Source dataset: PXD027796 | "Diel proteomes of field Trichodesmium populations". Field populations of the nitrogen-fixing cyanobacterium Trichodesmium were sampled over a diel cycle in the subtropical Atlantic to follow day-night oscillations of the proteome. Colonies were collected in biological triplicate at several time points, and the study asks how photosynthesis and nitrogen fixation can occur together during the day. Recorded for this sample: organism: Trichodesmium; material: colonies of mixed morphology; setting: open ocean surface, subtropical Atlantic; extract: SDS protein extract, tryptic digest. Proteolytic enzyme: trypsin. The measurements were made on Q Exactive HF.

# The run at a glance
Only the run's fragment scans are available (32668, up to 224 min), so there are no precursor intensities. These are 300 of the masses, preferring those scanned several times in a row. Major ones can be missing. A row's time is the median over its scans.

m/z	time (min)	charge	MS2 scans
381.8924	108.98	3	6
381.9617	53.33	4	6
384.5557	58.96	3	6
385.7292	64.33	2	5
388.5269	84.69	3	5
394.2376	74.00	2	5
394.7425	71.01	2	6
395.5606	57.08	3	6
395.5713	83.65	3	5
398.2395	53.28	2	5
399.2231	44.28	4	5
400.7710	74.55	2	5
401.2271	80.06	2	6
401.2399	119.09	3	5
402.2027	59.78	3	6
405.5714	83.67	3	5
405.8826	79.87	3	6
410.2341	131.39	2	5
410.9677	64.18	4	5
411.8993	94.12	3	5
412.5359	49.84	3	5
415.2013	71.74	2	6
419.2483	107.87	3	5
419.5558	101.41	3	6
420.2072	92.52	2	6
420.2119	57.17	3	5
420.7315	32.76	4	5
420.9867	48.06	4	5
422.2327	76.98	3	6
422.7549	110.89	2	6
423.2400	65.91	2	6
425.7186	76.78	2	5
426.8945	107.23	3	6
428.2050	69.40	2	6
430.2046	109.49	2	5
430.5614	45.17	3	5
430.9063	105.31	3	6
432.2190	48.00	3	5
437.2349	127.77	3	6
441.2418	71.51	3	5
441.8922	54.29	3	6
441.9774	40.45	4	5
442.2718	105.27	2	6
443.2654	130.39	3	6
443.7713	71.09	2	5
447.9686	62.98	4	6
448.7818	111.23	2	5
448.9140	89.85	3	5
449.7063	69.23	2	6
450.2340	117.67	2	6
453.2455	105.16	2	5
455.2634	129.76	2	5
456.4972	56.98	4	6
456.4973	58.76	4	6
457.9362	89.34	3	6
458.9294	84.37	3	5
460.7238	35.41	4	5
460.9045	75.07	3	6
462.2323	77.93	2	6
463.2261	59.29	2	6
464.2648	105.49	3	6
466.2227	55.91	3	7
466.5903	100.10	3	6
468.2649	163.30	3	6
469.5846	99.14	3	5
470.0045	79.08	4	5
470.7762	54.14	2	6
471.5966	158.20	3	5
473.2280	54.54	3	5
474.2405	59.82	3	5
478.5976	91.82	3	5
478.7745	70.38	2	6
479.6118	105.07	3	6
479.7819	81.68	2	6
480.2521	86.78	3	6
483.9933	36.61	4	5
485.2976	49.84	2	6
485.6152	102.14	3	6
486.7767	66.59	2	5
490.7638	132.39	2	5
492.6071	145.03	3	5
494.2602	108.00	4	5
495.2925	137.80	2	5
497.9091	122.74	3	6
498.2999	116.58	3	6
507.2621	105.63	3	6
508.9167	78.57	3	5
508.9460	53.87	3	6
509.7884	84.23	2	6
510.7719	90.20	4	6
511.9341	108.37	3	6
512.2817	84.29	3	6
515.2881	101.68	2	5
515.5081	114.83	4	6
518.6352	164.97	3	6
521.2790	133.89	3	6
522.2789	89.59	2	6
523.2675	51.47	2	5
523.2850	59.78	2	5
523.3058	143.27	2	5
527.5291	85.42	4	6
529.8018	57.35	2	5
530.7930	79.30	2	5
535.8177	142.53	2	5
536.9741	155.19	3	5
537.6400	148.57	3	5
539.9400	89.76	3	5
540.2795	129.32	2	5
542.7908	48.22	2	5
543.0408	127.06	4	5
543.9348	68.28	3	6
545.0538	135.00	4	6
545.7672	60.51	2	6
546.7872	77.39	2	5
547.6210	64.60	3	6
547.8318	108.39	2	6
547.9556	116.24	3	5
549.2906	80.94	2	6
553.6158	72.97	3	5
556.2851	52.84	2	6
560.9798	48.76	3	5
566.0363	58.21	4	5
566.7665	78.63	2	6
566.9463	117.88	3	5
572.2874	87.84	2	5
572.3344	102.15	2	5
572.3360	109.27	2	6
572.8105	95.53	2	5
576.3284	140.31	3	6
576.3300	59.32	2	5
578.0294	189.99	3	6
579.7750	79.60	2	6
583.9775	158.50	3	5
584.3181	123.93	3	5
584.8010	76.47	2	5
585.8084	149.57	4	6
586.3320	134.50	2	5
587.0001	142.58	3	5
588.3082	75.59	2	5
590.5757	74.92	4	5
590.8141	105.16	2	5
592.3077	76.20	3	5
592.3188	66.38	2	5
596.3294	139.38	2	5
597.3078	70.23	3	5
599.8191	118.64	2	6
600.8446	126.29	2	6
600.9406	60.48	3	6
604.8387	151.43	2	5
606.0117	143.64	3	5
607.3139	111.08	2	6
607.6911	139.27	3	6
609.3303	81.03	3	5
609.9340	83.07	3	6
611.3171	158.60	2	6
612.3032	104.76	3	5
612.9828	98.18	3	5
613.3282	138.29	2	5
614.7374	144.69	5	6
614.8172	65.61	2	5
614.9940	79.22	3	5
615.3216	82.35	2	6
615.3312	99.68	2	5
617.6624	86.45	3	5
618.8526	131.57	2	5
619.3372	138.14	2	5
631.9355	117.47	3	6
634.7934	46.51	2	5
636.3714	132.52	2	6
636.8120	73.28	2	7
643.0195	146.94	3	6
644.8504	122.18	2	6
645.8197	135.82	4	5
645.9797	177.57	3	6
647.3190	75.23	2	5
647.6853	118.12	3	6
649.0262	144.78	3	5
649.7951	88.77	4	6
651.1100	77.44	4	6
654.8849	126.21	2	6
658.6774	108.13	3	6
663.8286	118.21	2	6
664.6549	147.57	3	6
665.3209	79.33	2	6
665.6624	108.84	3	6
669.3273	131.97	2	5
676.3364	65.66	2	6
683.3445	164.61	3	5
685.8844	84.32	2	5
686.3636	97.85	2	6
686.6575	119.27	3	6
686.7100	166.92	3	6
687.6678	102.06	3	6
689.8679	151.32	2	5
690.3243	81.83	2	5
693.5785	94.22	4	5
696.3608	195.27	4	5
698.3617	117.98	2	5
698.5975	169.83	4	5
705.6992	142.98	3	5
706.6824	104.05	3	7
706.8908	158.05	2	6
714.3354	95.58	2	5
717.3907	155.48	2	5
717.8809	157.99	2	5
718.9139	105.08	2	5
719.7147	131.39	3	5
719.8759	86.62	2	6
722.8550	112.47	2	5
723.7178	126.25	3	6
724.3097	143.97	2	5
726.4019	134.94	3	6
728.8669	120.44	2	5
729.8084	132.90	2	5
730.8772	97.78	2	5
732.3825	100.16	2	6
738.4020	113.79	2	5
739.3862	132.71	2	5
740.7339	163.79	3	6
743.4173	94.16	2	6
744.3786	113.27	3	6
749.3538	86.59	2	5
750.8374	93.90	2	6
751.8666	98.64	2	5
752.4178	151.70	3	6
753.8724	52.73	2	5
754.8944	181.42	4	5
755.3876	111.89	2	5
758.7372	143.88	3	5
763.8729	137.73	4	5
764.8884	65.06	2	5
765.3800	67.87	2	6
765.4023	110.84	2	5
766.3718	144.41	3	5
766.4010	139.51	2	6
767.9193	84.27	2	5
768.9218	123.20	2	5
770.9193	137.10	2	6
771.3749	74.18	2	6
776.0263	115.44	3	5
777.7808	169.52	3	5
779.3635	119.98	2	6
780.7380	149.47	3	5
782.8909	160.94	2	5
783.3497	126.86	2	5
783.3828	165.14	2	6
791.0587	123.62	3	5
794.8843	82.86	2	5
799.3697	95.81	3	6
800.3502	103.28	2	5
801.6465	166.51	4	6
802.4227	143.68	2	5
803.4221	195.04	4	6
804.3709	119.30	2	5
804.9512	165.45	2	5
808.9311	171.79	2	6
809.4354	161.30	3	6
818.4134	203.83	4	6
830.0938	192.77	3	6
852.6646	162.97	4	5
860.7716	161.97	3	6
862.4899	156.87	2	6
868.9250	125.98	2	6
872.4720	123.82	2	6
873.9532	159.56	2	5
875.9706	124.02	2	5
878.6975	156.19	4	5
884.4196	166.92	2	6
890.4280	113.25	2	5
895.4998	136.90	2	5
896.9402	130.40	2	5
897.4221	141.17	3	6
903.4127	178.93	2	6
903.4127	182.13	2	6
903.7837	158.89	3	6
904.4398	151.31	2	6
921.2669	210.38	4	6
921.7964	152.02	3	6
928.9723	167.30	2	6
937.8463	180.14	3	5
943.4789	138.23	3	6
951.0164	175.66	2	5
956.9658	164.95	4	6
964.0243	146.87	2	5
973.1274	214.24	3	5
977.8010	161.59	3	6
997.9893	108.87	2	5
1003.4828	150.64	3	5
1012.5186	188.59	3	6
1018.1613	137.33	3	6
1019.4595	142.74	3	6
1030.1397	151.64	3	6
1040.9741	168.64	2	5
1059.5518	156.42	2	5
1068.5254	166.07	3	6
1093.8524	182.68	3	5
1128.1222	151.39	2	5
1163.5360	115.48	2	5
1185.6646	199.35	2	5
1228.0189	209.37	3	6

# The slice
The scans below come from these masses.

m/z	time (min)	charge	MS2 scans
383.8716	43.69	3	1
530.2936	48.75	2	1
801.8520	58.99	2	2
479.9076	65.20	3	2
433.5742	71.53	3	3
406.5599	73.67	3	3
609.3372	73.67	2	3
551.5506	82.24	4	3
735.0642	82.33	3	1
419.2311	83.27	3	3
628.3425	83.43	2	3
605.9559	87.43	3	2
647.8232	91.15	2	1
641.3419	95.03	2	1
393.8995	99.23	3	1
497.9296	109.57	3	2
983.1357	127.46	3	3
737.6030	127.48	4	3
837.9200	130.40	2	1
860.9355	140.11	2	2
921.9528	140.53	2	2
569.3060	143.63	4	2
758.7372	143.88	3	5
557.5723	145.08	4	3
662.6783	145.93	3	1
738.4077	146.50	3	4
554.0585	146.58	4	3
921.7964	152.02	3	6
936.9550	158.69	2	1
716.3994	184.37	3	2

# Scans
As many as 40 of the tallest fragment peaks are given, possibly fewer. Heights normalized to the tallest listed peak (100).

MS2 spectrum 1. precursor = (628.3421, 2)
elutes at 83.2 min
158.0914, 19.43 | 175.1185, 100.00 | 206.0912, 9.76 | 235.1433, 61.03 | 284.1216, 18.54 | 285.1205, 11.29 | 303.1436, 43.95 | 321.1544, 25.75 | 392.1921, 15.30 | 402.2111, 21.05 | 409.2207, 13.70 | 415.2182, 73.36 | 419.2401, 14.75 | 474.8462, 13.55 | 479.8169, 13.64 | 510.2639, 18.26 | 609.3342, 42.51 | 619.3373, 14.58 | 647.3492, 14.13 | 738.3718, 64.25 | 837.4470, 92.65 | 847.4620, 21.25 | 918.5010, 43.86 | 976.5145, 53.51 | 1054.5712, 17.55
Interpreted peaks: 158.09 [y(1)-NH3]; 175.12 [y(1)]; 235.14 [a(2)]; 321.15 [y(2)-NH3]; 392.19 [y(3)-NH3]; 402.21 [b(3)-NH3]; 409.22 [y(3)]; 419.24 [b(3)]; 510.26 [y(4)]; 609.33 [y(5)]; 619.34 [parent-H2O 2+]; 647.35 [b(5)]; 738.37 [y(6)]; 837.45 [y(7)]; 847.46 [b(7)]; 918.50 [b(8)]; 976.51 [y(8)-NH3]
Candidate peptides:
1. VYRVEVTAYR, probability 99%

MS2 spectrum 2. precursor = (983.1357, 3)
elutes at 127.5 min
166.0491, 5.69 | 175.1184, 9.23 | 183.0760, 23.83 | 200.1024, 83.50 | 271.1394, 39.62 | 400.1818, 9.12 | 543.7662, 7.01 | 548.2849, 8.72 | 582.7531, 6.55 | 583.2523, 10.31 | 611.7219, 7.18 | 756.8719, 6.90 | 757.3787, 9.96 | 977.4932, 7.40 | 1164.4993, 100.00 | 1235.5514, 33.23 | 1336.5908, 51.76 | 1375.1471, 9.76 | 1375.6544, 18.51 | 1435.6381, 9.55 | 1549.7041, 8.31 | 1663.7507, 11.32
Interpreted peaks: 175.12 [y(1)]; 183.08 [b(2)-NH3]; 200.10 [b(2)]; 271.14 [b(3)]; 400.18 [b(4)]; 548.28 [y(4)]; 582.75 [y(9) 2+]; 756.87 [b(14) 2+]; 757.38 [b(14) 2+ 13C]; 1164.50 [y(9)]; 1336.59 [y(11)]; 1549.70 [y(13)]
Candidate peptides:
1. AQAETGEIKGHYLNVTAPTC[Carbamidomethyl]EEMLER, probability 90%

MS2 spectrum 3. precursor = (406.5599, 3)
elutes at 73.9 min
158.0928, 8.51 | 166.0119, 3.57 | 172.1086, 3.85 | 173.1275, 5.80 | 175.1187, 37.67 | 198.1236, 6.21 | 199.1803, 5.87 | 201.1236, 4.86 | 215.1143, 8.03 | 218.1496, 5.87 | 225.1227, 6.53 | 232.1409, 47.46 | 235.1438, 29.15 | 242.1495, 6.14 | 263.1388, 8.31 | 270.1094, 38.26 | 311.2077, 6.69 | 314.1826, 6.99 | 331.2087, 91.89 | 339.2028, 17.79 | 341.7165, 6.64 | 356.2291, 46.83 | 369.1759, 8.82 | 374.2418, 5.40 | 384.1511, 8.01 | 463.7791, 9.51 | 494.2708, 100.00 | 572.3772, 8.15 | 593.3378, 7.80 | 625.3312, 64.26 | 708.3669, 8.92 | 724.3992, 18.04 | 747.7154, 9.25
Interpreted peaks: 158.09 [y(1)-NH3]; 175.12 [y(1)]; 215.11 [y(2)-NH3]; 232.14 [y(2)]; 235.14 [internal-VY-CO]; 263.14 [internal-VY]; 270.11 [internal-PGD]; 314.18 [y(3)-NH3]; 331.21 [y(3)]; 339.20 [b(3)-NH3]; 356.23 [b(3)]; 369.18 [internal-PGDV]; 384.15 [internal-NPGD]; 494.27 [y(4)]; 593.34 [y(5)]; 625.33 [b(6)]; 708.37 [y(6)]; 724.40 [b(7)]
Candidate peptides:
1. KLNPGDVYVGR, probability 99%

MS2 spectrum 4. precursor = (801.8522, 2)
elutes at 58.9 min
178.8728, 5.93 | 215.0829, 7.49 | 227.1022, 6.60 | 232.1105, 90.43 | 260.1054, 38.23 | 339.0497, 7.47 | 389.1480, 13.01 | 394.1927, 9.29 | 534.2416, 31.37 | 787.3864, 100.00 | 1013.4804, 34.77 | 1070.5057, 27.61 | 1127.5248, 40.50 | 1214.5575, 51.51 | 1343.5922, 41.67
Interpreted peaks: 227.10 [internal-PE]; 232.11 [a(2)]; 260.11 [b(2)]; 389.15 [b(3)]; 394.19 [y(8) 2+]; 534.24 [y(5)]; 787.39 [y(8)]; 1013.48 [y(10)]; 1070.51 [y(11)]; 1127.52 [y(12)]; 1214.56 [y(13)]; 1343.59 [y(14)]
Candidate peptides:
1. C[Carbamidomethyl]VESGGPEPGVGC[Carbamidomethyl]AGR[Methyl], probability 35%
2. none of these, probability 65%

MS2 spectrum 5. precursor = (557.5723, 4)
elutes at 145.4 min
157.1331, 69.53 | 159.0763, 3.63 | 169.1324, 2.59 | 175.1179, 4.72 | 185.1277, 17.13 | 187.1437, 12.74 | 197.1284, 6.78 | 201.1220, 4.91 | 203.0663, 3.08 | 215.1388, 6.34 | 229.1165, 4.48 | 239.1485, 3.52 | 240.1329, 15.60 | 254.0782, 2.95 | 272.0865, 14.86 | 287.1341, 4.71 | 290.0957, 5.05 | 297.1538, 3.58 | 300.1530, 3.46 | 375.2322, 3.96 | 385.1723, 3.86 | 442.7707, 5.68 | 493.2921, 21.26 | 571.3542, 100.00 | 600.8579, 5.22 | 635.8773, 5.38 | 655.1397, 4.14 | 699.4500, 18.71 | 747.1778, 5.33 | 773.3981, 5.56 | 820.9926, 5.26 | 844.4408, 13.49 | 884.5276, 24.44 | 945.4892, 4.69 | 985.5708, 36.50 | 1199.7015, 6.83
Interpreted peaks: 157.13 [a(2)]; 159.08 [internal-TG]; 169.13 [internal-PV-CO]; 175.12 [y(1)]; 185.13 [b(2)]; 187.14 [internal-TI-CO]; 197.13 [internal-PV]; 201.12 [internal-SI]; 203.07 [internal-DS]; 215.14 [internal-TI]; 229.12 [internal-LD]; 272.09 [internal-DSS-H2O]; 287.13 [internal-TGQ]; 290.10 [internal-DSS]; 300.15 [b(3)]; 375.23 [y(3)]; 442.77 [y(8) 2+]; 493.29 [y(9) 2+]; 571.35 [y(5)]; 635.88 [y(12) 2+]; 699.45 [y(6)]; 820.99 [y(15) 2+]; 844.44 [b(8)]; 884.53 [y(8)]; 985.57 [y(9)]; 1199.70 [y(11)]
Candidate peptides:
1. ALDSSIKEIATITGQKPVVTR, probability 99%

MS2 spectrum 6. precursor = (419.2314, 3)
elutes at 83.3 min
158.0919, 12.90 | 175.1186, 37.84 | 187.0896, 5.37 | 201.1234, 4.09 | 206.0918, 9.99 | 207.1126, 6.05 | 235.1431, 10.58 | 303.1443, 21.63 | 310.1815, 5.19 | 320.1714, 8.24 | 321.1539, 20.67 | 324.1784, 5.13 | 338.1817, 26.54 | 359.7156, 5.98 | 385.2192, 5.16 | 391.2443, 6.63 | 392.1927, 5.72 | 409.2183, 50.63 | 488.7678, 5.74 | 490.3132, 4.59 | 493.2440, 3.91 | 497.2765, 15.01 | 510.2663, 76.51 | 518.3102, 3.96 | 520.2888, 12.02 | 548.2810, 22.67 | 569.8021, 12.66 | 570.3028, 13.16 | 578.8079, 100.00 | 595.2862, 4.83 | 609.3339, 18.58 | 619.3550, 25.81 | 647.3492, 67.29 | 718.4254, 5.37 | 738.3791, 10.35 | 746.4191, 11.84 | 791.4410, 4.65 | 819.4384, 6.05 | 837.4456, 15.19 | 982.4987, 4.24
The same neutral mass as scan 1, in a different charge state and at about the same time. Shared peaks include scan 1's b(5), y(1), y(3), y(4), y(5), y(6) and y(7).
Interpreted peaks: 158.09 [y(1)-NH3]; 175.12 [y(1)]; 201.12 [internal-VT]; 235.14 [a(2)]; 320.17 [y(2)-H2O]; 321.15 [y(2)-NH3]; 324.18 [b(5) 2+]; 338.18 [y(2)]; 385.22 [internal-RVE]; 391.24 [a(3)]; 392.19 [y(3)-NH3]; 409.22 [y(3)]; 488.77 [y(8)-NH3 2+]; 490.31 [a(4)]; 493.24 [y(4)-NH3]; 497.28 [y(8) 2+]; 510.27 [y(4)]; 518.31 [b(4)]; 548.28 [internal-YRVE]; 569.80 [y(9)-H2O 2+]; 570.30 [y(9)-H2O 2+ 13C]; 578.81 [y(9) 2+]; 609.33 [y(5)]; 619.36 [a(5)]; 647.35 [b(5)]; 718.43 [a(6)]; 738.38 [y(6)]; 746.42 [b(6)]; 819.44 [y(7)-H2O]; 837.45 [y(7)]
Candidate peptides:
1. VYRVEVTAYR, probability 99%

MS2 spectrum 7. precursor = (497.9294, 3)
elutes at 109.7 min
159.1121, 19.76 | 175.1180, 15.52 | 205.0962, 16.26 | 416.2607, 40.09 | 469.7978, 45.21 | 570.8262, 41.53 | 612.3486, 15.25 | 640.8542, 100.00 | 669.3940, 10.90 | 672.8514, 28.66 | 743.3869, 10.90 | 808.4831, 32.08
Interpreted peaks: 175.12 [y(1)]; 205.10 [b(2)]; 416.26 [y(4)]; 469.80 [y(9) 2+]; 570.83 [y(11) 2+]; 640.85 [y(13)-CH4SO 2+]; 669.39 [y(7)]; 672.85 [y(13) 2+]
Candidate peptides:
1. FGM[Oxidation]SDRLGPVALGR, probability 99%

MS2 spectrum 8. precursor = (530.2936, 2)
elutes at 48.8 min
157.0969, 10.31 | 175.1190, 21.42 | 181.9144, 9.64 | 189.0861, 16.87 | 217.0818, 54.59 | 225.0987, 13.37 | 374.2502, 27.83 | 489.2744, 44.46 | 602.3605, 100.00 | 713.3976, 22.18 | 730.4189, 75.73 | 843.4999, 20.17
Interpreted peaks: 175.12 [y(1)]; 189.09 [a(2)]; 217.08 [b(2)]; 374.25 [y(3)]; 489.27 [y(4)]; 602.36 [y(5)]; 713.40 [y(6)-NH3]; 730.42 [y(6)]; 843.50 [y(7)]
Candidate peptides:
1. TDIQIDGK[Methyl]R, probability 80%
2. TDIQID[Methyl]GKR, probability 5%
3. none of these, probability 15%
Too few site-determining ions to place the modification firmly.

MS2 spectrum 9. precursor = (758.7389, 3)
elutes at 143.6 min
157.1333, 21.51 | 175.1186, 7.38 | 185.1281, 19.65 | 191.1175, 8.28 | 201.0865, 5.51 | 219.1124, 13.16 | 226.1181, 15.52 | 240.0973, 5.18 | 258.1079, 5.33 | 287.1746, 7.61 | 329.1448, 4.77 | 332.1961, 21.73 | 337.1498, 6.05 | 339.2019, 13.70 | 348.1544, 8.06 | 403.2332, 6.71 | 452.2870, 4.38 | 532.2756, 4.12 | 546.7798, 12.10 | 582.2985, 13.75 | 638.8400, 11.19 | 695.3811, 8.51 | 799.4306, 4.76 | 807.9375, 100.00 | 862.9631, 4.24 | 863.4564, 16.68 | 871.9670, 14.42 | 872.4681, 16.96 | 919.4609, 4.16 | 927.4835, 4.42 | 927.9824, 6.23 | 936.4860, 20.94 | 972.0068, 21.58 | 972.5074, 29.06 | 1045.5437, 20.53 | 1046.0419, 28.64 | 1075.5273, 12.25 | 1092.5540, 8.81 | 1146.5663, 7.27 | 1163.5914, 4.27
Interpreted peaks: 157.13 [a(2)]; 175.12 [y(1)]; 185.13 [b(2)]; 191.12 [internal-FA-CO]; 201.09 [internal-AE]; 219.11 [internal-FA]; 226.12 [internal-QP]; 240.10 [internal-EQ-H2O]; 258.11 [internal-EQ]; 329.14 [internal-AEQ]; 332.20 [b(3)]; 339.20 [internal-PQL]; 348.15 [internal-FAE]; 403.23 [b(4)]; 452.29 [internal-PQLI]; 532.28 [b(5)]; 546.78 [y(10) 2+]; 582.30 [y(11) 2+]; 638.84 [y(12) 2+]; 695.38 [y(13) 2+]; 799.43 [y(15)-NH3 2+]; 807.94 [y(15) 2+]; 862.96 [y(16)-H2O 2+]; 871.97 [y(16) 2+]; 872.47 [y(16) 2+ 13C]; 927.48 [y(17)-H2O 2+]; 927.98 [y(17)-NH3 2+]; 936.49 [y(17) 2+]; 972.01 [y(18) 2+]; 972.51 [y(18) 2+ 13C]; 1045.54 [y(19) 2+]; 1046.04 [y(19) 2+ 13C]; 1075.53 [y(10)-NH3]; 1092.55 [y(10)]; 1146.57 [y(11)-NH3]; 1163.59 [y(11)]
Candidate peptides:
1. ALFAEQPQLIAPGGNAYTSR[Methyl]R, probability 75%
2. none of these, probability 25%

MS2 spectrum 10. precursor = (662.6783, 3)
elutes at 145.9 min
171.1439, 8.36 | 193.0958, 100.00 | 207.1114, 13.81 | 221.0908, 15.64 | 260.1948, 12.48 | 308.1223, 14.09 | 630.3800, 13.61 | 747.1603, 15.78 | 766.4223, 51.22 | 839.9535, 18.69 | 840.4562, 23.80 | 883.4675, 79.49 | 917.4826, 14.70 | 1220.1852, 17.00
Interpreted peaks: 193.10 [a(2)]; 221.09 [b(2)]; 260.19 [y(2)]; 308.12 [b(3)]; 766.42 [y(13) 2+]; 839.95 [y(14) 2+]; 840.46 [y(14) 2+ 13C]; 883.47 [y(15) 2+]
Candidate peptides:
1. GYSFTTTAEREIVRDIK, probability 80%
2. none of these, probability 20%

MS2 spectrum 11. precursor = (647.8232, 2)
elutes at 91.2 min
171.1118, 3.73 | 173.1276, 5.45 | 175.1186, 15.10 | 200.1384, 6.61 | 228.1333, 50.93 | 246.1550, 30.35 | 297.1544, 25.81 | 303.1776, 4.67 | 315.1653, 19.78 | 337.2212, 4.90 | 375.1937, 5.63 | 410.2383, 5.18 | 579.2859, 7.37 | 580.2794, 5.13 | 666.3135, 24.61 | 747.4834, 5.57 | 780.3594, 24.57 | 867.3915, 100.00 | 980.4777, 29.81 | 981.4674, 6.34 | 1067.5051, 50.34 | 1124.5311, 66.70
Interpreted peaks: 171.11 [b(1)]; 175.12 [y(1)]; 200.14 [a(2)]; 228.13 [b(2)]; 246.16 [y(2)]; 297.15 [b(3)-H2O]; 315.17 [b(3)]; 666.31 [y(6)]; 980.48 [y(9)]; 1067.51 [y(10)]; 1124.53 [y(11)]
Candidate peptides:
1. [Carbamidomethyl]-IGSNSIYEGAAR, probability 80%
2. none of these, probability 20%

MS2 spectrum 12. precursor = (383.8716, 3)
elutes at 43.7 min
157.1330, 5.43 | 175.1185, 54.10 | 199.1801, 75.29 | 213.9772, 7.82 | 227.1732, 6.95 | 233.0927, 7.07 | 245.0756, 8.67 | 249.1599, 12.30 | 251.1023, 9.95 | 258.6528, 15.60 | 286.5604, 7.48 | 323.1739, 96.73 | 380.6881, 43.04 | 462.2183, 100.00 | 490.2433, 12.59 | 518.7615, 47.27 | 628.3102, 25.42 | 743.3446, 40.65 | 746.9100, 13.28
Interpreted peaks: 175.12 [y(1)]; 199.18 [a(2)]; 227.17 [b(2)]; 245.08 [internal-N[Deamidated]E]; 258.65 [y(4) 2+]; 323.17 [y(5) 2+]; 380.69 [y(6) 2+]; 462.22 [y(7) 2+]; 518.76 [y(8) 2+]; 628.31 [y(5)-NH3]; 743.34 [y(6)-NH3]
Candidate peptides:
1. IIYN[Deamidated]ENARR, probability 99%

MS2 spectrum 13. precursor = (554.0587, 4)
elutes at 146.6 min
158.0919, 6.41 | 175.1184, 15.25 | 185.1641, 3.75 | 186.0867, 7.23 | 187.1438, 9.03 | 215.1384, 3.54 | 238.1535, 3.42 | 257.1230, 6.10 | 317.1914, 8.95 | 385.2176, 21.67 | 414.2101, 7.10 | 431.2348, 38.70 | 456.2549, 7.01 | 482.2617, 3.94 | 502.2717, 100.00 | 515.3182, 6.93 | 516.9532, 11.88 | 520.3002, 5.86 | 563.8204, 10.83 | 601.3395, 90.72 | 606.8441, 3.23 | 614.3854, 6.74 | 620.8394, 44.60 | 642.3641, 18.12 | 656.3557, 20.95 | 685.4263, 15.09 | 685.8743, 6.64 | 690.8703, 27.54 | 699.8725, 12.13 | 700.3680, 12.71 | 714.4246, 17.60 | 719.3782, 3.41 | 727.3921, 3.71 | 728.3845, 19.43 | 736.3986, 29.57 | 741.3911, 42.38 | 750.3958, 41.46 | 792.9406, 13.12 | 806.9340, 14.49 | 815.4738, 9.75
Interpreted peaks: 158.09 [y(1)-NH3]; 175.12 [y(1)]; 186.09 [internal-NA]; 187.14 [internal-IT-CO]; 215.14 [internal-IT]; 257.12 [internal-ANA]; 317.19 [y(3)]; 385.22 [b(3)]; 414.21 [y(4)-NH3]; 431.23 [y(4)]; 456.25 [b(4)]; 502.27 [y(5)]; 520.30 [b(9) 2+]; 563.82 [b(10) 2+]; 601.34 [y(6)]; 620.84 [b(11) 2+]; 656.36 [b(12) 2+]; 685.87 [y(14)-H2O 2+]; 690.87 [b(13)-H2O 2+]; 699.87 [b(13) 2+]; 700.37 [b(13) 2+ 13C]; 714.42 [y(7)]; 741.39 [b(14)-H2O 2+]; 750.40 [b(14) 2+]; 806.93 [b(15) 2+]; 815.47 [y(8)]
Candidate peptides:
1. RLDAVNRITSNASTIVANAAR, probability 99%

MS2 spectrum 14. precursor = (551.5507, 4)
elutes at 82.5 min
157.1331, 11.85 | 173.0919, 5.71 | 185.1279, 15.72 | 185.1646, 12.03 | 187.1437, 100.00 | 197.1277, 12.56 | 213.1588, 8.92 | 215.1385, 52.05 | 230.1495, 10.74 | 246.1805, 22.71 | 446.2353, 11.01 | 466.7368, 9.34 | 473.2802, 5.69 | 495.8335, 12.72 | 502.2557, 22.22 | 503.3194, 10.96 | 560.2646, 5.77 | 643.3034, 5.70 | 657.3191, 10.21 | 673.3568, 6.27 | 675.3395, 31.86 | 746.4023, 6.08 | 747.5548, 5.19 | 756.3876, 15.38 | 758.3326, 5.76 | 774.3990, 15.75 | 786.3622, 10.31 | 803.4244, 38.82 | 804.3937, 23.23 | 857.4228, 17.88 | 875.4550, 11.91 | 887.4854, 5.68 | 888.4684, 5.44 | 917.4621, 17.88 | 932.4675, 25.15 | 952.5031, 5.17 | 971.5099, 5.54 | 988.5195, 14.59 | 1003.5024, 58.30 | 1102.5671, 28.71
Interpreted peaks: 185.16 [internal-IV-CO]; 187.14 [a(2)]; 197.13 [b(2)-H2O]; 213.16 [internal-IV]; 215.14 [b(2)]; 230.15 [internal-TK]; 246.18 [y(2)]; 466.74 [y(8) 2+]; 502.26 [y(9) 2+]; 503.32 [y(4)]; 746.40 [y(6)]; 803.42 [y(7)]; 887.49 [b(8)]; 932.47 [y(8)]; 971.51 [b(9)-NH3]; 988.52 [b(9)]; 1003.50 [y(9)]; 1102.57 [y(10)]
Candidate peptides:
1. ITITKDNTTIVAEGNEKEVK, probability 99%

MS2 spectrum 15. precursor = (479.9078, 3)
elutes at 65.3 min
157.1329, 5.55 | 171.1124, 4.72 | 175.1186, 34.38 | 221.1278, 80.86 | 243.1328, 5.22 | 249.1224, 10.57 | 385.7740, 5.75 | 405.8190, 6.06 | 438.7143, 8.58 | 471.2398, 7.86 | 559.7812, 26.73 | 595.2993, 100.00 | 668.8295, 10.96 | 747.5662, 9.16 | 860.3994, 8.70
Interpreted peaks: 175.12 [y(1)]; 221.13 [a(2)]; 243.13 [internal-LE]; 249.12 [b(2)]; 438.71 [y(8) 2+]; 559.78 [y(10) 2+]; 595.30 [y(11) 2+]; 668.83 [y(12) 2+]
Candidate peptides:
1. TFALERGNATSDR, probability 90%

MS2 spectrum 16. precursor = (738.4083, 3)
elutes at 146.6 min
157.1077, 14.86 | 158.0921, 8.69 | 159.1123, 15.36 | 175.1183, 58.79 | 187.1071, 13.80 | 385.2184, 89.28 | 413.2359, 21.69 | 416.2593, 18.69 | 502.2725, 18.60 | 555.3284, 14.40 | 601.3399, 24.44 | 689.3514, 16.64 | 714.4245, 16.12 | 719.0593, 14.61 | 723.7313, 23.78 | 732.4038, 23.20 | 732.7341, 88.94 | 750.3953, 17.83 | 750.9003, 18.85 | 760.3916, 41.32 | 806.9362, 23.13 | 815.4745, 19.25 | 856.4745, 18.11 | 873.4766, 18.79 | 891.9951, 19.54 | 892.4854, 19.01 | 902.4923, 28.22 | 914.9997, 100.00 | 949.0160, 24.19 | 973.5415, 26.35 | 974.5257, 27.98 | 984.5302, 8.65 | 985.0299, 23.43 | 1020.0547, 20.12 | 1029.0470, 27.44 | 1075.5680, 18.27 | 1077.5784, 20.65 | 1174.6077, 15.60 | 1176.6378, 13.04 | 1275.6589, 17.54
The same neutral mass as scan 13, in a different charge state and at about the same time. Recurring here: scan 13's b(3), b(14) 2+, b(15) 2+, y(1), y(5), y(6), y(7) and y(8).
Interpreted peaks: 157.11 [y(1)-H2O]; 158.09 [y(1)-NH3]; 175.12 [y(1)]; 385.22 [b(3)]; 413.24 [b(7) 2+]; 502.27 [y(5)]; 555.33 [b(5)]; 601.34 [y(6)]; 714.42 [y(7)]; 732.40 [parent-H2O 3+]; 732.73 [parent-NH3 3+]; 750.40 [b(14) 2+]; 750.90 [b(14) 2+ 13C]; 806.94 [b(15) 2+]; 815.47 [y(8)]; 856.47 [b(16) 2+]; 892.00 [b(17) 2+]; 902.49 [y(9)]; 915.00 [y(18) 2+]; 949.02 [b(18) 2+]; 973.54 [y(10)]; 984.53 [b(19) 2+]; 1020.05 [b(20) 2+]; 1029.05 [y(20) 2+]; 1174.61 [y(12)]; 1275.66 [y(13)]
Candidate peptides:
1. RLDAVNRITSNASTIVANAAR, probability 99%

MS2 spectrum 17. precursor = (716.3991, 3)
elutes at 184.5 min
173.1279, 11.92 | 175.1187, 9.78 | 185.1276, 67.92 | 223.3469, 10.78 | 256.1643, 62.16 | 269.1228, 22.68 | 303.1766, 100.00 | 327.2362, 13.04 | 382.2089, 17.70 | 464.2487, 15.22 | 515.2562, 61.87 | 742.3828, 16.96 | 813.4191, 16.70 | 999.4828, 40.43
Interpreted peaks: 175.12 [y(1)]; 185.13 [b(2)]; 256.16 [b(3)]; 269.12 [internal-PGN]; 303.18 [y(2)]; 382.21 [internal-PGNI]; 515.26 [y(4)]; 742.38 [y(6)]; 813.42 [y(7)]; 999.48 [y(9)]
Candidate peptides:
1. LAAVPGNIVLSLGEANLPDQR, probability 90%

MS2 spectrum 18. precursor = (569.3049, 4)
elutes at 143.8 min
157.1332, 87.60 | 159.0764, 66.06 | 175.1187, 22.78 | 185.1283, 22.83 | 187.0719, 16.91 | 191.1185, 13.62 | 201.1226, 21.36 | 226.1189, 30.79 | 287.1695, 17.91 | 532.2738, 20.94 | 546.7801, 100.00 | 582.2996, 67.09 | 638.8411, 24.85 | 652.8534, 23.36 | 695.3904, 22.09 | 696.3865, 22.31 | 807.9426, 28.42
Interpreted peaks: 157.13 [a(2)]; 175.12 [y(1)]; 185.13 [b(2)]; 226.12 [internal-QP]; 532.27 [b(5)]; 546.78 [y(10) 2+]; 582.30 [y(11) 2+]; 638.84 [y(12) 2+]; 807.94 [y(15) 2+]
Candidate peptides:
1. ALFAEQPQLIAPGGNAYTSR[Methyl]R, probability 35%
2. none of these, probability 65%

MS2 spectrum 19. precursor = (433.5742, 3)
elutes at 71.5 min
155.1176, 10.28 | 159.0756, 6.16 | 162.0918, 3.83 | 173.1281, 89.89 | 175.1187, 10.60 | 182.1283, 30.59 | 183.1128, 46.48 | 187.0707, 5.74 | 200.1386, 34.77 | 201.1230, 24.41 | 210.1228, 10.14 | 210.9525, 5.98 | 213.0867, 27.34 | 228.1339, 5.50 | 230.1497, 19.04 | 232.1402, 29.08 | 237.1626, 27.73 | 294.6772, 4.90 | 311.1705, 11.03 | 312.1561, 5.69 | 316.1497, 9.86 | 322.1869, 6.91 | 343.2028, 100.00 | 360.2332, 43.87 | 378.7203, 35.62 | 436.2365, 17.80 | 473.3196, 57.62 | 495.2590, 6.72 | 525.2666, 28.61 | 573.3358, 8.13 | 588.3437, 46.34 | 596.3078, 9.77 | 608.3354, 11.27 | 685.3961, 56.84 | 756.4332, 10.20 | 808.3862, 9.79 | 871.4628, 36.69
Interpreted peaks: 159.08 [internal-DA-CO]; 173.13 [internal-VT-CO]; 175.12 [y(1)]; 183.11 [internal-VT-H2O]; 187.07 [internal-DA]; 200.14 [a(2)]; 201.12 [internal-VT]; 210.12 [b(2)-H2O]; 213.09 [internal-PD]; 228.13 [b(2)]; 232.14 [y(2)]; 237.16 [y(4) 2+]; 294.68 [y(5) 2+]; 311.17 [b(3)-H2O]; 312.16 [b(3)-NH3]; 316.15 [internal-TVD]; 343.20 [y(6) 2+]; 360.23 [y(3)]; 378.72 [y(7) 2+]; 436.24 [y(8) 2+]; 473.32 [y(4)]; 525.27 [b(5)-H2O]; 588.34 [y(5)]; 596.31 [b(6)-H2O]; 685.40 [y(6)]; 756.43 [y(7)]; 808.39 [b(8)-H2O]; 871.46 [y(8)]
Candidate peptides:
1. QVTVDAPDIKGR, probability 99%

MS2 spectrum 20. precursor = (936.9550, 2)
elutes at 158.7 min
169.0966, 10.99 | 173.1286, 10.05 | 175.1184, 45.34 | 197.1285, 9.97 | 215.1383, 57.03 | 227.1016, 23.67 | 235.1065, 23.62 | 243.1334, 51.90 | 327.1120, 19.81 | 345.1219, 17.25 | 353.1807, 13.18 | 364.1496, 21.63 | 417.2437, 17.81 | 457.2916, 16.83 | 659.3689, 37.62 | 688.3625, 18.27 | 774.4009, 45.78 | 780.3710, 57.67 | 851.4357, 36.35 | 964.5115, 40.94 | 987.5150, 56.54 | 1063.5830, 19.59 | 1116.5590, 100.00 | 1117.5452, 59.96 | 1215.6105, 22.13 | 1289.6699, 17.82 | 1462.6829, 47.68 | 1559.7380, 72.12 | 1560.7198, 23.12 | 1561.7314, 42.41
Interpreted peaks: 169.10 [internal-AP]; 175.12 [y(1)]; 215.14 [a(2)]; 243.13 [b(2)]; 327.11 [internal-PSC[Carbamidomethyl]-H2O]; 345.12 [internal-PSC[Carbamidomethyl]]; 417.24 [y(3)]; 659.37 [y(5)]; 774.40 [y(6)]; 780.37 [y(13) 2+]; 987.52 [y(8)]; 1116.56 [y(9)]; 1215.61 [y(10)]; 1462.68 [y(12)]; 1559.74 [y(13)]
Candidate peptides:
1. EIAPSC[Carbamidomethyl]VENVDELIER, probability 99%

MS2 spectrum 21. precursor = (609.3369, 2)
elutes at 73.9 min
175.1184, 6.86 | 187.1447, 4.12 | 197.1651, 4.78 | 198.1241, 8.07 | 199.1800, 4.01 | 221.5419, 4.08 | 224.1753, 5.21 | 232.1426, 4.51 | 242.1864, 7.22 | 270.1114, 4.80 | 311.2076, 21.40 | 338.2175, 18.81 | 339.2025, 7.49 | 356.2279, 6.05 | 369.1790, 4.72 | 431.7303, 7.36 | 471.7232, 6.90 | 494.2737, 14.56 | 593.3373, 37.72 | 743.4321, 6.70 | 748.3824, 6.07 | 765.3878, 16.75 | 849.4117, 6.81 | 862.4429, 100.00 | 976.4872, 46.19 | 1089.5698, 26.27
Same neutral mass as scan 3, in a different charge state and at about the same time. Recurring here: that scan's b(3), y(1), y(2), y(4) and y(5).
Interpreted peaks: 175.12 [y(1)]; 224.18 [b(2)-H2O]; 232.14 [y(2)]; 242.19 [b(2)]; 338.22 [b(3)-H2O]; 339.20 [b(3)-NH3]; 356.23 [b(3)]; 369.18 [internal-PGDV]; 431.73 [y(8) 2+]; 494.27 [y(4)]; 593.34 [y(5)]; 765.39 [y(7)]; 862.44 [y(8)]; 976.49 [y(9)]; 1089.57 [y(10)]
Candidate peptides:
1. KLNPGDVYVGR, probability 99%

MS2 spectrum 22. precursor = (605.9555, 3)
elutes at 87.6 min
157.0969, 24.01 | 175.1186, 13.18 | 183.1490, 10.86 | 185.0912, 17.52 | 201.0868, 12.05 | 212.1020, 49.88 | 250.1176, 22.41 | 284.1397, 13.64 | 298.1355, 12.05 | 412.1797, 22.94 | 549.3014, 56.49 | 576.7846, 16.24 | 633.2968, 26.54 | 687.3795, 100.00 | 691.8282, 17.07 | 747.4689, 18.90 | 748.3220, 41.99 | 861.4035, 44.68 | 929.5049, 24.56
Interpreted peaks: 157.10 [b(2)]; 175.12 [y(1)]; 576.78 [y(10) 2+]; 633.30 [y(6)]; 691.83 [y(12) 2+]; 748.32 [y(7)]; 861.40 [y(8)]
Candidate peptides:
1. GVNYTEYKIDGNESAR, probability 90%

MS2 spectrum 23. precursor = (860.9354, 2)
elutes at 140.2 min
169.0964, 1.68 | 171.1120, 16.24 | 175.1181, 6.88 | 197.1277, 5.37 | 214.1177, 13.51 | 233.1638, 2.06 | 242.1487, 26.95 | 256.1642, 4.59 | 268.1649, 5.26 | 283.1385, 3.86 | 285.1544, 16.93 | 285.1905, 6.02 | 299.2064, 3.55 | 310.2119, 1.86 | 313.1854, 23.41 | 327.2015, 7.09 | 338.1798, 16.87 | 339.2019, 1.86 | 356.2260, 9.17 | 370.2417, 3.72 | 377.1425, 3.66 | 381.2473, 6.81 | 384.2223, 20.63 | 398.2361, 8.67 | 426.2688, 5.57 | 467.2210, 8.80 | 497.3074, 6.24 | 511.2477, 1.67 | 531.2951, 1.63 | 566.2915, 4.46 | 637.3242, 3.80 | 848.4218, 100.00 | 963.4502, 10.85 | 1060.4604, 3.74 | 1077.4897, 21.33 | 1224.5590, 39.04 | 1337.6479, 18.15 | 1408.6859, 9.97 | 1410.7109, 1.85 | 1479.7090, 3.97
Interpreted peaks: 171.11 [b(2)]; 175.12 [y(1)]; 214.12 [internal-AAA]; 242.15 [b(3)]; 256.16 [internal-AAL]; 283.14 [internal-PNA]; 285.15 [internal-NAV]; 285.19 [a(4)]; 313.19 [b(4)]; 327.20 [internal-AAAL]; 338.18 [y(2)]; 356.23 [a(5)]; 377.14 [internal-FND]; 384.22 [b(5)]; 467.22 [y(3)]; 497.31 [b(6)]; 511.25 [internal-PNAVE]; 566.29 [y(4)]; 637.32 [y(5)]; 848.42 [y(7)]; 963.45 [y(8)]; 1060.46 [y(9)-NH3]; 1077.49 [y(9)]; 1224.56 [y(10)]; 1337.65 [y(11)]; 1408.69 [y(12)]; 1479.71 [y(13)]
Candidate peptides:
1. AVAAALFNDPNAVEYR, probability 99%

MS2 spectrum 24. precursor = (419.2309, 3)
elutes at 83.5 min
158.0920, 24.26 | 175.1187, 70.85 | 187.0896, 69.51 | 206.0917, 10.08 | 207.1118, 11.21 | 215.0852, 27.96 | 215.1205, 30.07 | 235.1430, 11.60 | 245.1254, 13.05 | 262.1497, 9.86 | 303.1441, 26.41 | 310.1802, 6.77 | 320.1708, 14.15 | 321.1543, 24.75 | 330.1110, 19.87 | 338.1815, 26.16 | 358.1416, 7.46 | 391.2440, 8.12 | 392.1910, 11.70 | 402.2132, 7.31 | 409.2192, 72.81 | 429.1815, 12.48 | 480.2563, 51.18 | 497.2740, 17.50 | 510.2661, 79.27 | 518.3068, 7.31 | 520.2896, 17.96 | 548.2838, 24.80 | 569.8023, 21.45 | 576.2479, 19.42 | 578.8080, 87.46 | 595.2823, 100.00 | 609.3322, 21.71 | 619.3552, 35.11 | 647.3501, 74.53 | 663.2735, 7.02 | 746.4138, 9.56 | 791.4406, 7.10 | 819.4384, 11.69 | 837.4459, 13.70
The same neutral mass as scan 1, in a different charge state and at about the same time. Shared peaks include that scan's b(5), y(1), y(3), y(4), y(5) and y(7).
Interpreted peaks: 158.09 [y(1)-NH3]; 175.12 [y(1)]; 235.14 [a(2)]; 245.13 [b(2)-H2O]; 320.17 [y(2)-H2O]; 321.15 [y(2)-NH3]; 338.18 [y(2)]; 391.24 [a(3)]; 392.19 [y(3)-NH3]; 402.21 [b(3)-NH3]; 409.22 [y(3)]; 497.27 [y(8) 2+]; 510.27 [y(4)]; 518.31 [b(4)]; 548.28 [internal-YRVE]; 569.80 [y(9)-H2O 2+]; 578.81 [y(9) 2+]; 609.33 [y(5)]; 619.36 [a(5)]; 647.35 [b(5)]; 746.41 [b(6)]; 819.44 [y(7)-H2O]; 837.45 [y(7)]
Candidate peptides:
1. VYRVEVTAYR, probability 99%

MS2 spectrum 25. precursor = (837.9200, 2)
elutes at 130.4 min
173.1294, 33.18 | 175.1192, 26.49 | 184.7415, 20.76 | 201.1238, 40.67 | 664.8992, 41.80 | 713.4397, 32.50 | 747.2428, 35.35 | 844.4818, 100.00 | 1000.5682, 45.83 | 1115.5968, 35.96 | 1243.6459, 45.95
Interpreted peaks: 173.13 [a(2)]; 175.12 [y(1)]; 201.12 [b(2)]; 713.44 [y(7)]; 844.48 [y(8)]; 1000.57 [y(10)]; 1115.60 [y(11)]; 1243.65 [y(13)]
Candidate peptides:
1. SIAC[Carbamidomethyl]GADGVMIGSPIAR, probability 90%

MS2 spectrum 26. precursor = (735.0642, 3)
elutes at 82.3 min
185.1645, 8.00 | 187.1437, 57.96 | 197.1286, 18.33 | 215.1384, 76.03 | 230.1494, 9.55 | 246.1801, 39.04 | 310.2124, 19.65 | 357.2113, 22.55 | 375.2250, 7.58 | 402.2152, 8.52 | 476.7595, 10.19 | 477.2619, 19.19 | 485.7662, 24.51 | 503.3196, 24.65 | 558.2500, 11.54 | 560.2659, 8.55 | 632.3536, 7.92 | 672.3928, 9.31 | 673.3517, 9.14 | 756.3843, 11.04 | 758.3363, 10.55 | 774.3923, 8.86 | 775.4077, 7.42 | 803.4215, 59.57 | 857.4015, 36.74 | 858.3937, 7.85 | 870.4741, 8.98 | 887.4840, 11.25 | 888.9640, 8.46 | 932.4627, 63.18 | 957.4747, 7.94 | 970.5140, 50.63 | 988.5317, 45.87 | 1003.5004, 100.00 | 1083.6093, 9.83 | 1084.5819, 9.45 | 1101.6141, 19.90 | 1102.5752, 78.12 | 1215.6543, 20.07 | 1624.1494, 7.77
Same neutral mass as scan 14, at another charge and at about the same time. Shared peaks include scan 14's b(8), b(9), y(2), y(4), y(7), y(8), y(9) and y(10).
Interpreted peaks: 187.14 [a(2)]; 197.13 [b(2)-H2O]; 215.14 [b(2)]; 230.15 [internal-TK]; 246.18 [y(2)]; 310.21 [b(3)-H2O]; 357.21 [y(3)-H2O]; 375.23 [y(3)]; 402.22 [y(7) 2+]; 485.77 [b(9)-H2O 2+]; 503.32 [y(4)]; 632.35 [y(5)]; 672.39 [b(6)]; 803.42 [y(7)]; 887.48 [b(8)]; 932.46 [y(8)]; 970.51 [b(9)-H2O]; 988.53 [b(9)]; 1003.50 [y(9)]; 1083.61 [b(10)-H2O]; 1084.58 [b(10)-NH3]; 1101.61 [b(10)]; 1102.58 [y(10)]; 1215.65 [y(11)]
Candidate peptides:
1. ITITKDNTTIVAEGNEKEVK, probability 99%

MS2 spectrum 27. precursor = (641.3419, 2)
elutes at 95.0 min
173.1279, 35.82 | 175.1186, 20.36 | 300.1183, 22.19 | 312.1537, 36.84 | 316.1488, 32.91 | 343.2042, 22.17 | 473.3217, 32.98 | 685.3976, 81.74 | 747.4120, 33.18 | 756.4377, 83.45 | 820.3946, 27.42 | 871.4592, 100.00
Relative to scan 19, this peptide measures about 17.03 Da lighter. Recurring here: scan 19's y(1), y(4), y(6), y(6) 2+, y(7) and y(8).
Interpreted peaks: 175.12 [y(1)]; 312.15 [b(3)]; 316.15 [internal-TVD]; 343.20 [y(6) 2+]; 473.32 [y(4)]; 685.40 [y(6)]; 756.44 [y(7)]; 871.46 [y(8)]
Candidate peptides:
1. [Gln->pyro-Glu]-QVTVDAPDIKGR, probability 99%

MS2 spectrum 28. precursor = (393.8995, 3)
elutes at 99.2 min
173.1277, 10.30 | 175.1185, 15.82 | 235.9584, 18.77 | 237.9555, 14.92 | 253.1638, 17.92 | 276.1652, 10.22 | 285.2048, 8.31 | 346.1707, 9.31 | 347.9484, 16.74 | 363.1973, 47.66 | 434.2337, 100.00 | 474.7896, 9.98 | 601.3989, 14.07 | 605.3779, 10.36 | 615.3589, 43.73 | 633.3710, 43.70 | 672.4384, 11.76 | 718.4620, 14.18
Interpreted peaks: 175.12 [y(1)]; 253.16 [b(2)-NH3]; 276.17 [y(2)]; 346.17 [y(3)-NH3]; 363.20 [y(3)]; 434.23 [y(4)]; 605.38 [a(5)]; 615.36 [b(5)-H2O]; 633.37 [b(5)]
Candidate peptides:
1. LRLYSIASTR, probability 99%

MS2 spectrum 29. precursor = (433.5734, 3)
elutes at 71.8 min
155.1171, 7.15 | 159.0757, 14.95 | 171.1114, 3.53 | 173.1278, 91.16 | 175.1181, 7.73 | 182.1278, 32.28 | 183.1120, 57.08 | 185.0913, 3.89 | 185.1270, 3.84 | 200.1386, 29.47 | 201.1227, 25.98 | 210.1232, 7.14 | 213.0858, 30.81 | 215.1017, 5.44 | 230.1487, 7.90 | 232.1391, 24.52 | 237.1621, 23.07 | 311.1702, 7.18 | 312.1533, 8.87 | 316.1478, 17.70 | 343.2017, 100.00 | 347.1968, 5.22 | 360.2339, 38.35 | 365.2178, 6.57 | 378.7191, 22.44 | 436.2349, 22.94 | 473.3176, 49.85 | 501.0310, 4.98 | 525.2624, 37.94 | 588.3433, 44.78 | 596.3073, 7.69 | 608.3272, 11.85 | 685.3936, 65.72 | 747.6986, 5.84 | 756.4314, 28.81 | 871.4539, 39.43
Same precursor as scan 19 and at about the same time. The peaks in common include that scan's y(4) 2+, y(5), y(6), y(6) 2+, y(7), y(7) 2+, y(8) and y(8) 2+.
Interpreted peaks: 173.13 [internal-VT-CO]; 175.12 [y(1)]; 183.11 [internal-VT-H2O]; 185.09 [internal-PD-CO]; 200.14 [a(2)]; 201.12 [internal-VT]; 210.12 [b(2)-H2O]; 213.09 [internal-PD]; 215.10 [internal-VD]; 232.14 [y(2)]; 237.16 [y(4) 2+]; 311.17 [b(3)-H2O]; 312.15 [b(3)-NH3]; 316.15 [internal-TVD]; 343.20 [y(6) 2+]; 360.23 [y(3)]; 378.72 [y(7) 2+]; 436.23 [y(8) 2+]; 473.32 [y(4)]; 525.26 [b(5)-H2O]; 588.34 [y(5)]; 685.39 [y(6)]; 756.43 [y(7)]; 871.45 [y(8)]
Candidate peptides:
1. QVTVDAPDIKGR, probability 99%

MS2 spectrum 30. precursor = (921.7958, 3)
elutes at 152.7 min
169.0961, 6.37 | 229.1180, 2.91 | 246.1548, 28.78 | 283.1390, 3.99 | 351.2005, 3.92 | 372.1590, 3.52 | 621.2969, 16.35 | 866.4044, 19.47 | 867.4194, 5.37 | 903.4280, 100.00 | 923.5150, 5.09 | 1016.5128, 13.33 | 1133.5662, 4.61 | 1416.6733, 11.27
Interpreted peaks: 169.10 [internal-PA]; 246.15 [y(2)]; 283.14 [internal-PAN]; 621.30 [y(5)]; 866.40 [b(7)]; 903.43 [y(8)]; 1016.51 [y(9)]; 1133.57 [b(10)]; 1416.67 [y(13)]
Candidate peptides:
1. DSFKQLM[Oxidation]PAVTIGNTQIPANPYDAR, probability 90%

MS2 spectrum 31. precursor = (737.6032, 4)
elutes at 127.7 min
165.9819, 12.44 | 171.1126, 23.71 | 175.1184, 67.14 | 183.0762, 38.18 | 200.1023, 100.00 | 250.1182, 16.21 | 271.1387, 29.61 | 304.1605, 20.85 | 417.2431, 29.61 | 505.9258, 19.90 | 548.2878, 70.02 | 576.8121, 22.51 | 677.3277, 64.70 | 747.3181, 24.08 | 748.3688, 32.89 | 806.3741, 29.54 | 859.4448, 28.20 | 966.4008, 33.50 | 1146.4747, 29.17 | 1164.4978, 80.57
Same neutral mass as scan 2, in a different charge state and at about the same time. The peaks in common include that scan's b(2), b(3), y(1), y(4) and y(9).
Interpreted peaks: 175.12 [y(1)]; 183.08 [b(2)-NH3]; 200.10 [b(2)]; 271.14 [b(3)]; 304.16 [y(2)]; 417.24 [y(3)]; 548.29 [y(4)]; 677.33 [y(5)]; 748.37 [b(14)-NH3 2+]; 806.37 [y(6)]; 966.40 [y(7)]; 1146.47 [y(9)-H2O]; 1164.50 [y(9)]
Candidate peptides:
1. AQAETGEIKGHYLNVTAPTC[Carbamidomethyl]EEMLER, probability 90%

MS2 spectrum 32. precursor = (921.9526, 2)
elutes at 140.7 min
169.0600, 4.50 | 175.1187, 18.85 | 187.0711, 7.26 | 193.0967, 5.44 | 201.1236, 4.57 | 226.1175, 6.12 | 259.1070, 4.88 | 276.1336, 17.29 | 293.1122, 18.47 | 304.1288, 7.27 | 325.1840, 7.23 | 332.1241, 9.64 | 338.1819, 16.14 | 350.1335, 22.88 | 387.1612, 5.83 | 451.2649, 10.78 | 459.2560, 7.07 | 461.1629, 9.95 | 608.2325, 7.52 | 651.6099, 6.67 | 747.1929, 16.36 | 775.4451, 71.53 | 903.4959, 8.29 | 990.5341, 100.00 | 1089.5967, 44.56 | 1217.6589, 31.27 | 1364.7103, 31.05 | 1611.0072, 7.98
Interpreted peaks: 169.06 [b(2)-H2O]; 175.12 [y(1)]; 187.07 [b(2)]; 226.12 [internal-QP]; 276.13 [internal-FQ]; 293.11 [internal-YE]; 325.18 [internal-PQV]; 332.12 [b(3)-H2O]; 338.18 [y(2)]; 350.13 [b(3)]; 451.26 [y(3)]; 461.16 [b(4)-H2O]; 608.23 [b(5)-H2O]; 775.45 [y(6)]; 903.50 [y(7)]; 990.53 [y(8)]; 1089.60 [y(9)]; 1217.66 [y(10)]
Candidate peptides:
1. EGYEFQVSQPQVIYR, probability 99%

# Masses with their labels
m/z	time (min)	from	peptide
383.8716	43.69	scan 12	IIYN[Deamidated]ENARR
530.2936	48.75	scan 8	TDIQIDGK[Methyl]R (site uncertain)
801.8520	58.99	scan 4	C[Carbamidomethyl]VESGGPEPGVGC[Carbamidomethyl]AGR[Methyl] (only a guess)
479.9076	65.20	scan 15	TFALERGNATSDR
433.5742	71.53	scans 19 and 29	QVTVDAPDIKGR
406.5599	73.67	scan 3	KLNPGDVYVGR
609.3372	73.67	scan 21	KLNPGDVYVGR
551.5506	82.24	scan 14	ITITKDNTTIVAEGNEKEVK
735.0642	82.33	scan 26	ITITKDNTTIVAEGNEKEVK
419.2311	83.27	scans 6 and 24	VYRVEVTAYR
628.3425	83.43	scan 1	VYRVEVTAYR
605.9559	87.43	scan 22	GVNYTEYKIDGNESAR
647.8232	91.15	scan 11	[Carbamidomethyl]-IGSNSIYEGAAR (uncertain)
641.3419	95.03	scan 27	[Gln->pyro-Glu]-QVTVDAPDIKGR
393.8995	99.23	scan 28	LRLYSIASTR
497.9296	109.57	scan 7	FGM[Oxidation]SDRLGPVALGR
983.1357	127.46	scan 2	AQAETGEIKGHYLNVTAPTC[Carbamidomethyl]EEMLER
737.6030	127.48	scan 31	AQAETGEIKGHYLNVTAPTC[Carbamidomethyl]EEMLER
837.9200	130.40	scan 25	SIAC[Carbamidomethyl]GADGVMIGSPIAR
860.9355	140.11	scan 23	AVAAALFNDPNAVEYR
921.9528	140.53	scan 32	EGYEFQVSQPQVIYR
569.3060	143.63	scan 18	ALFAEQPQLIAPGGNAYTSR[Methyl]R (only a guess)
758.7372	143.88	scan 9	ALFAEQPQLIAPGGNAYTSR[Methyl]R (uncertain)
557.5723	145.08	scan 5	ALDSSIKEIATITGQKPVVTR
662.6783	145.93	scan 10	GYSFTTTAEREIVRDIK (uncertain)
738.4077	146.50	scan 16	RLDAVNRITSNASTIVANAAR
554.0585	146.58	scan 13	RLDAVNRITSNASTIVANAAR
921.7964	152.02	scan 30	DSFKQLM[Oxidation]PAVTIGNTQIPANPYDAR
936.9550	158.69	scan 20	EIAPSC[Carbamidomethyl]VENVDELIER
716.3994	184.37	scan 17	LAAVPGNIVLSLGEANLPDQR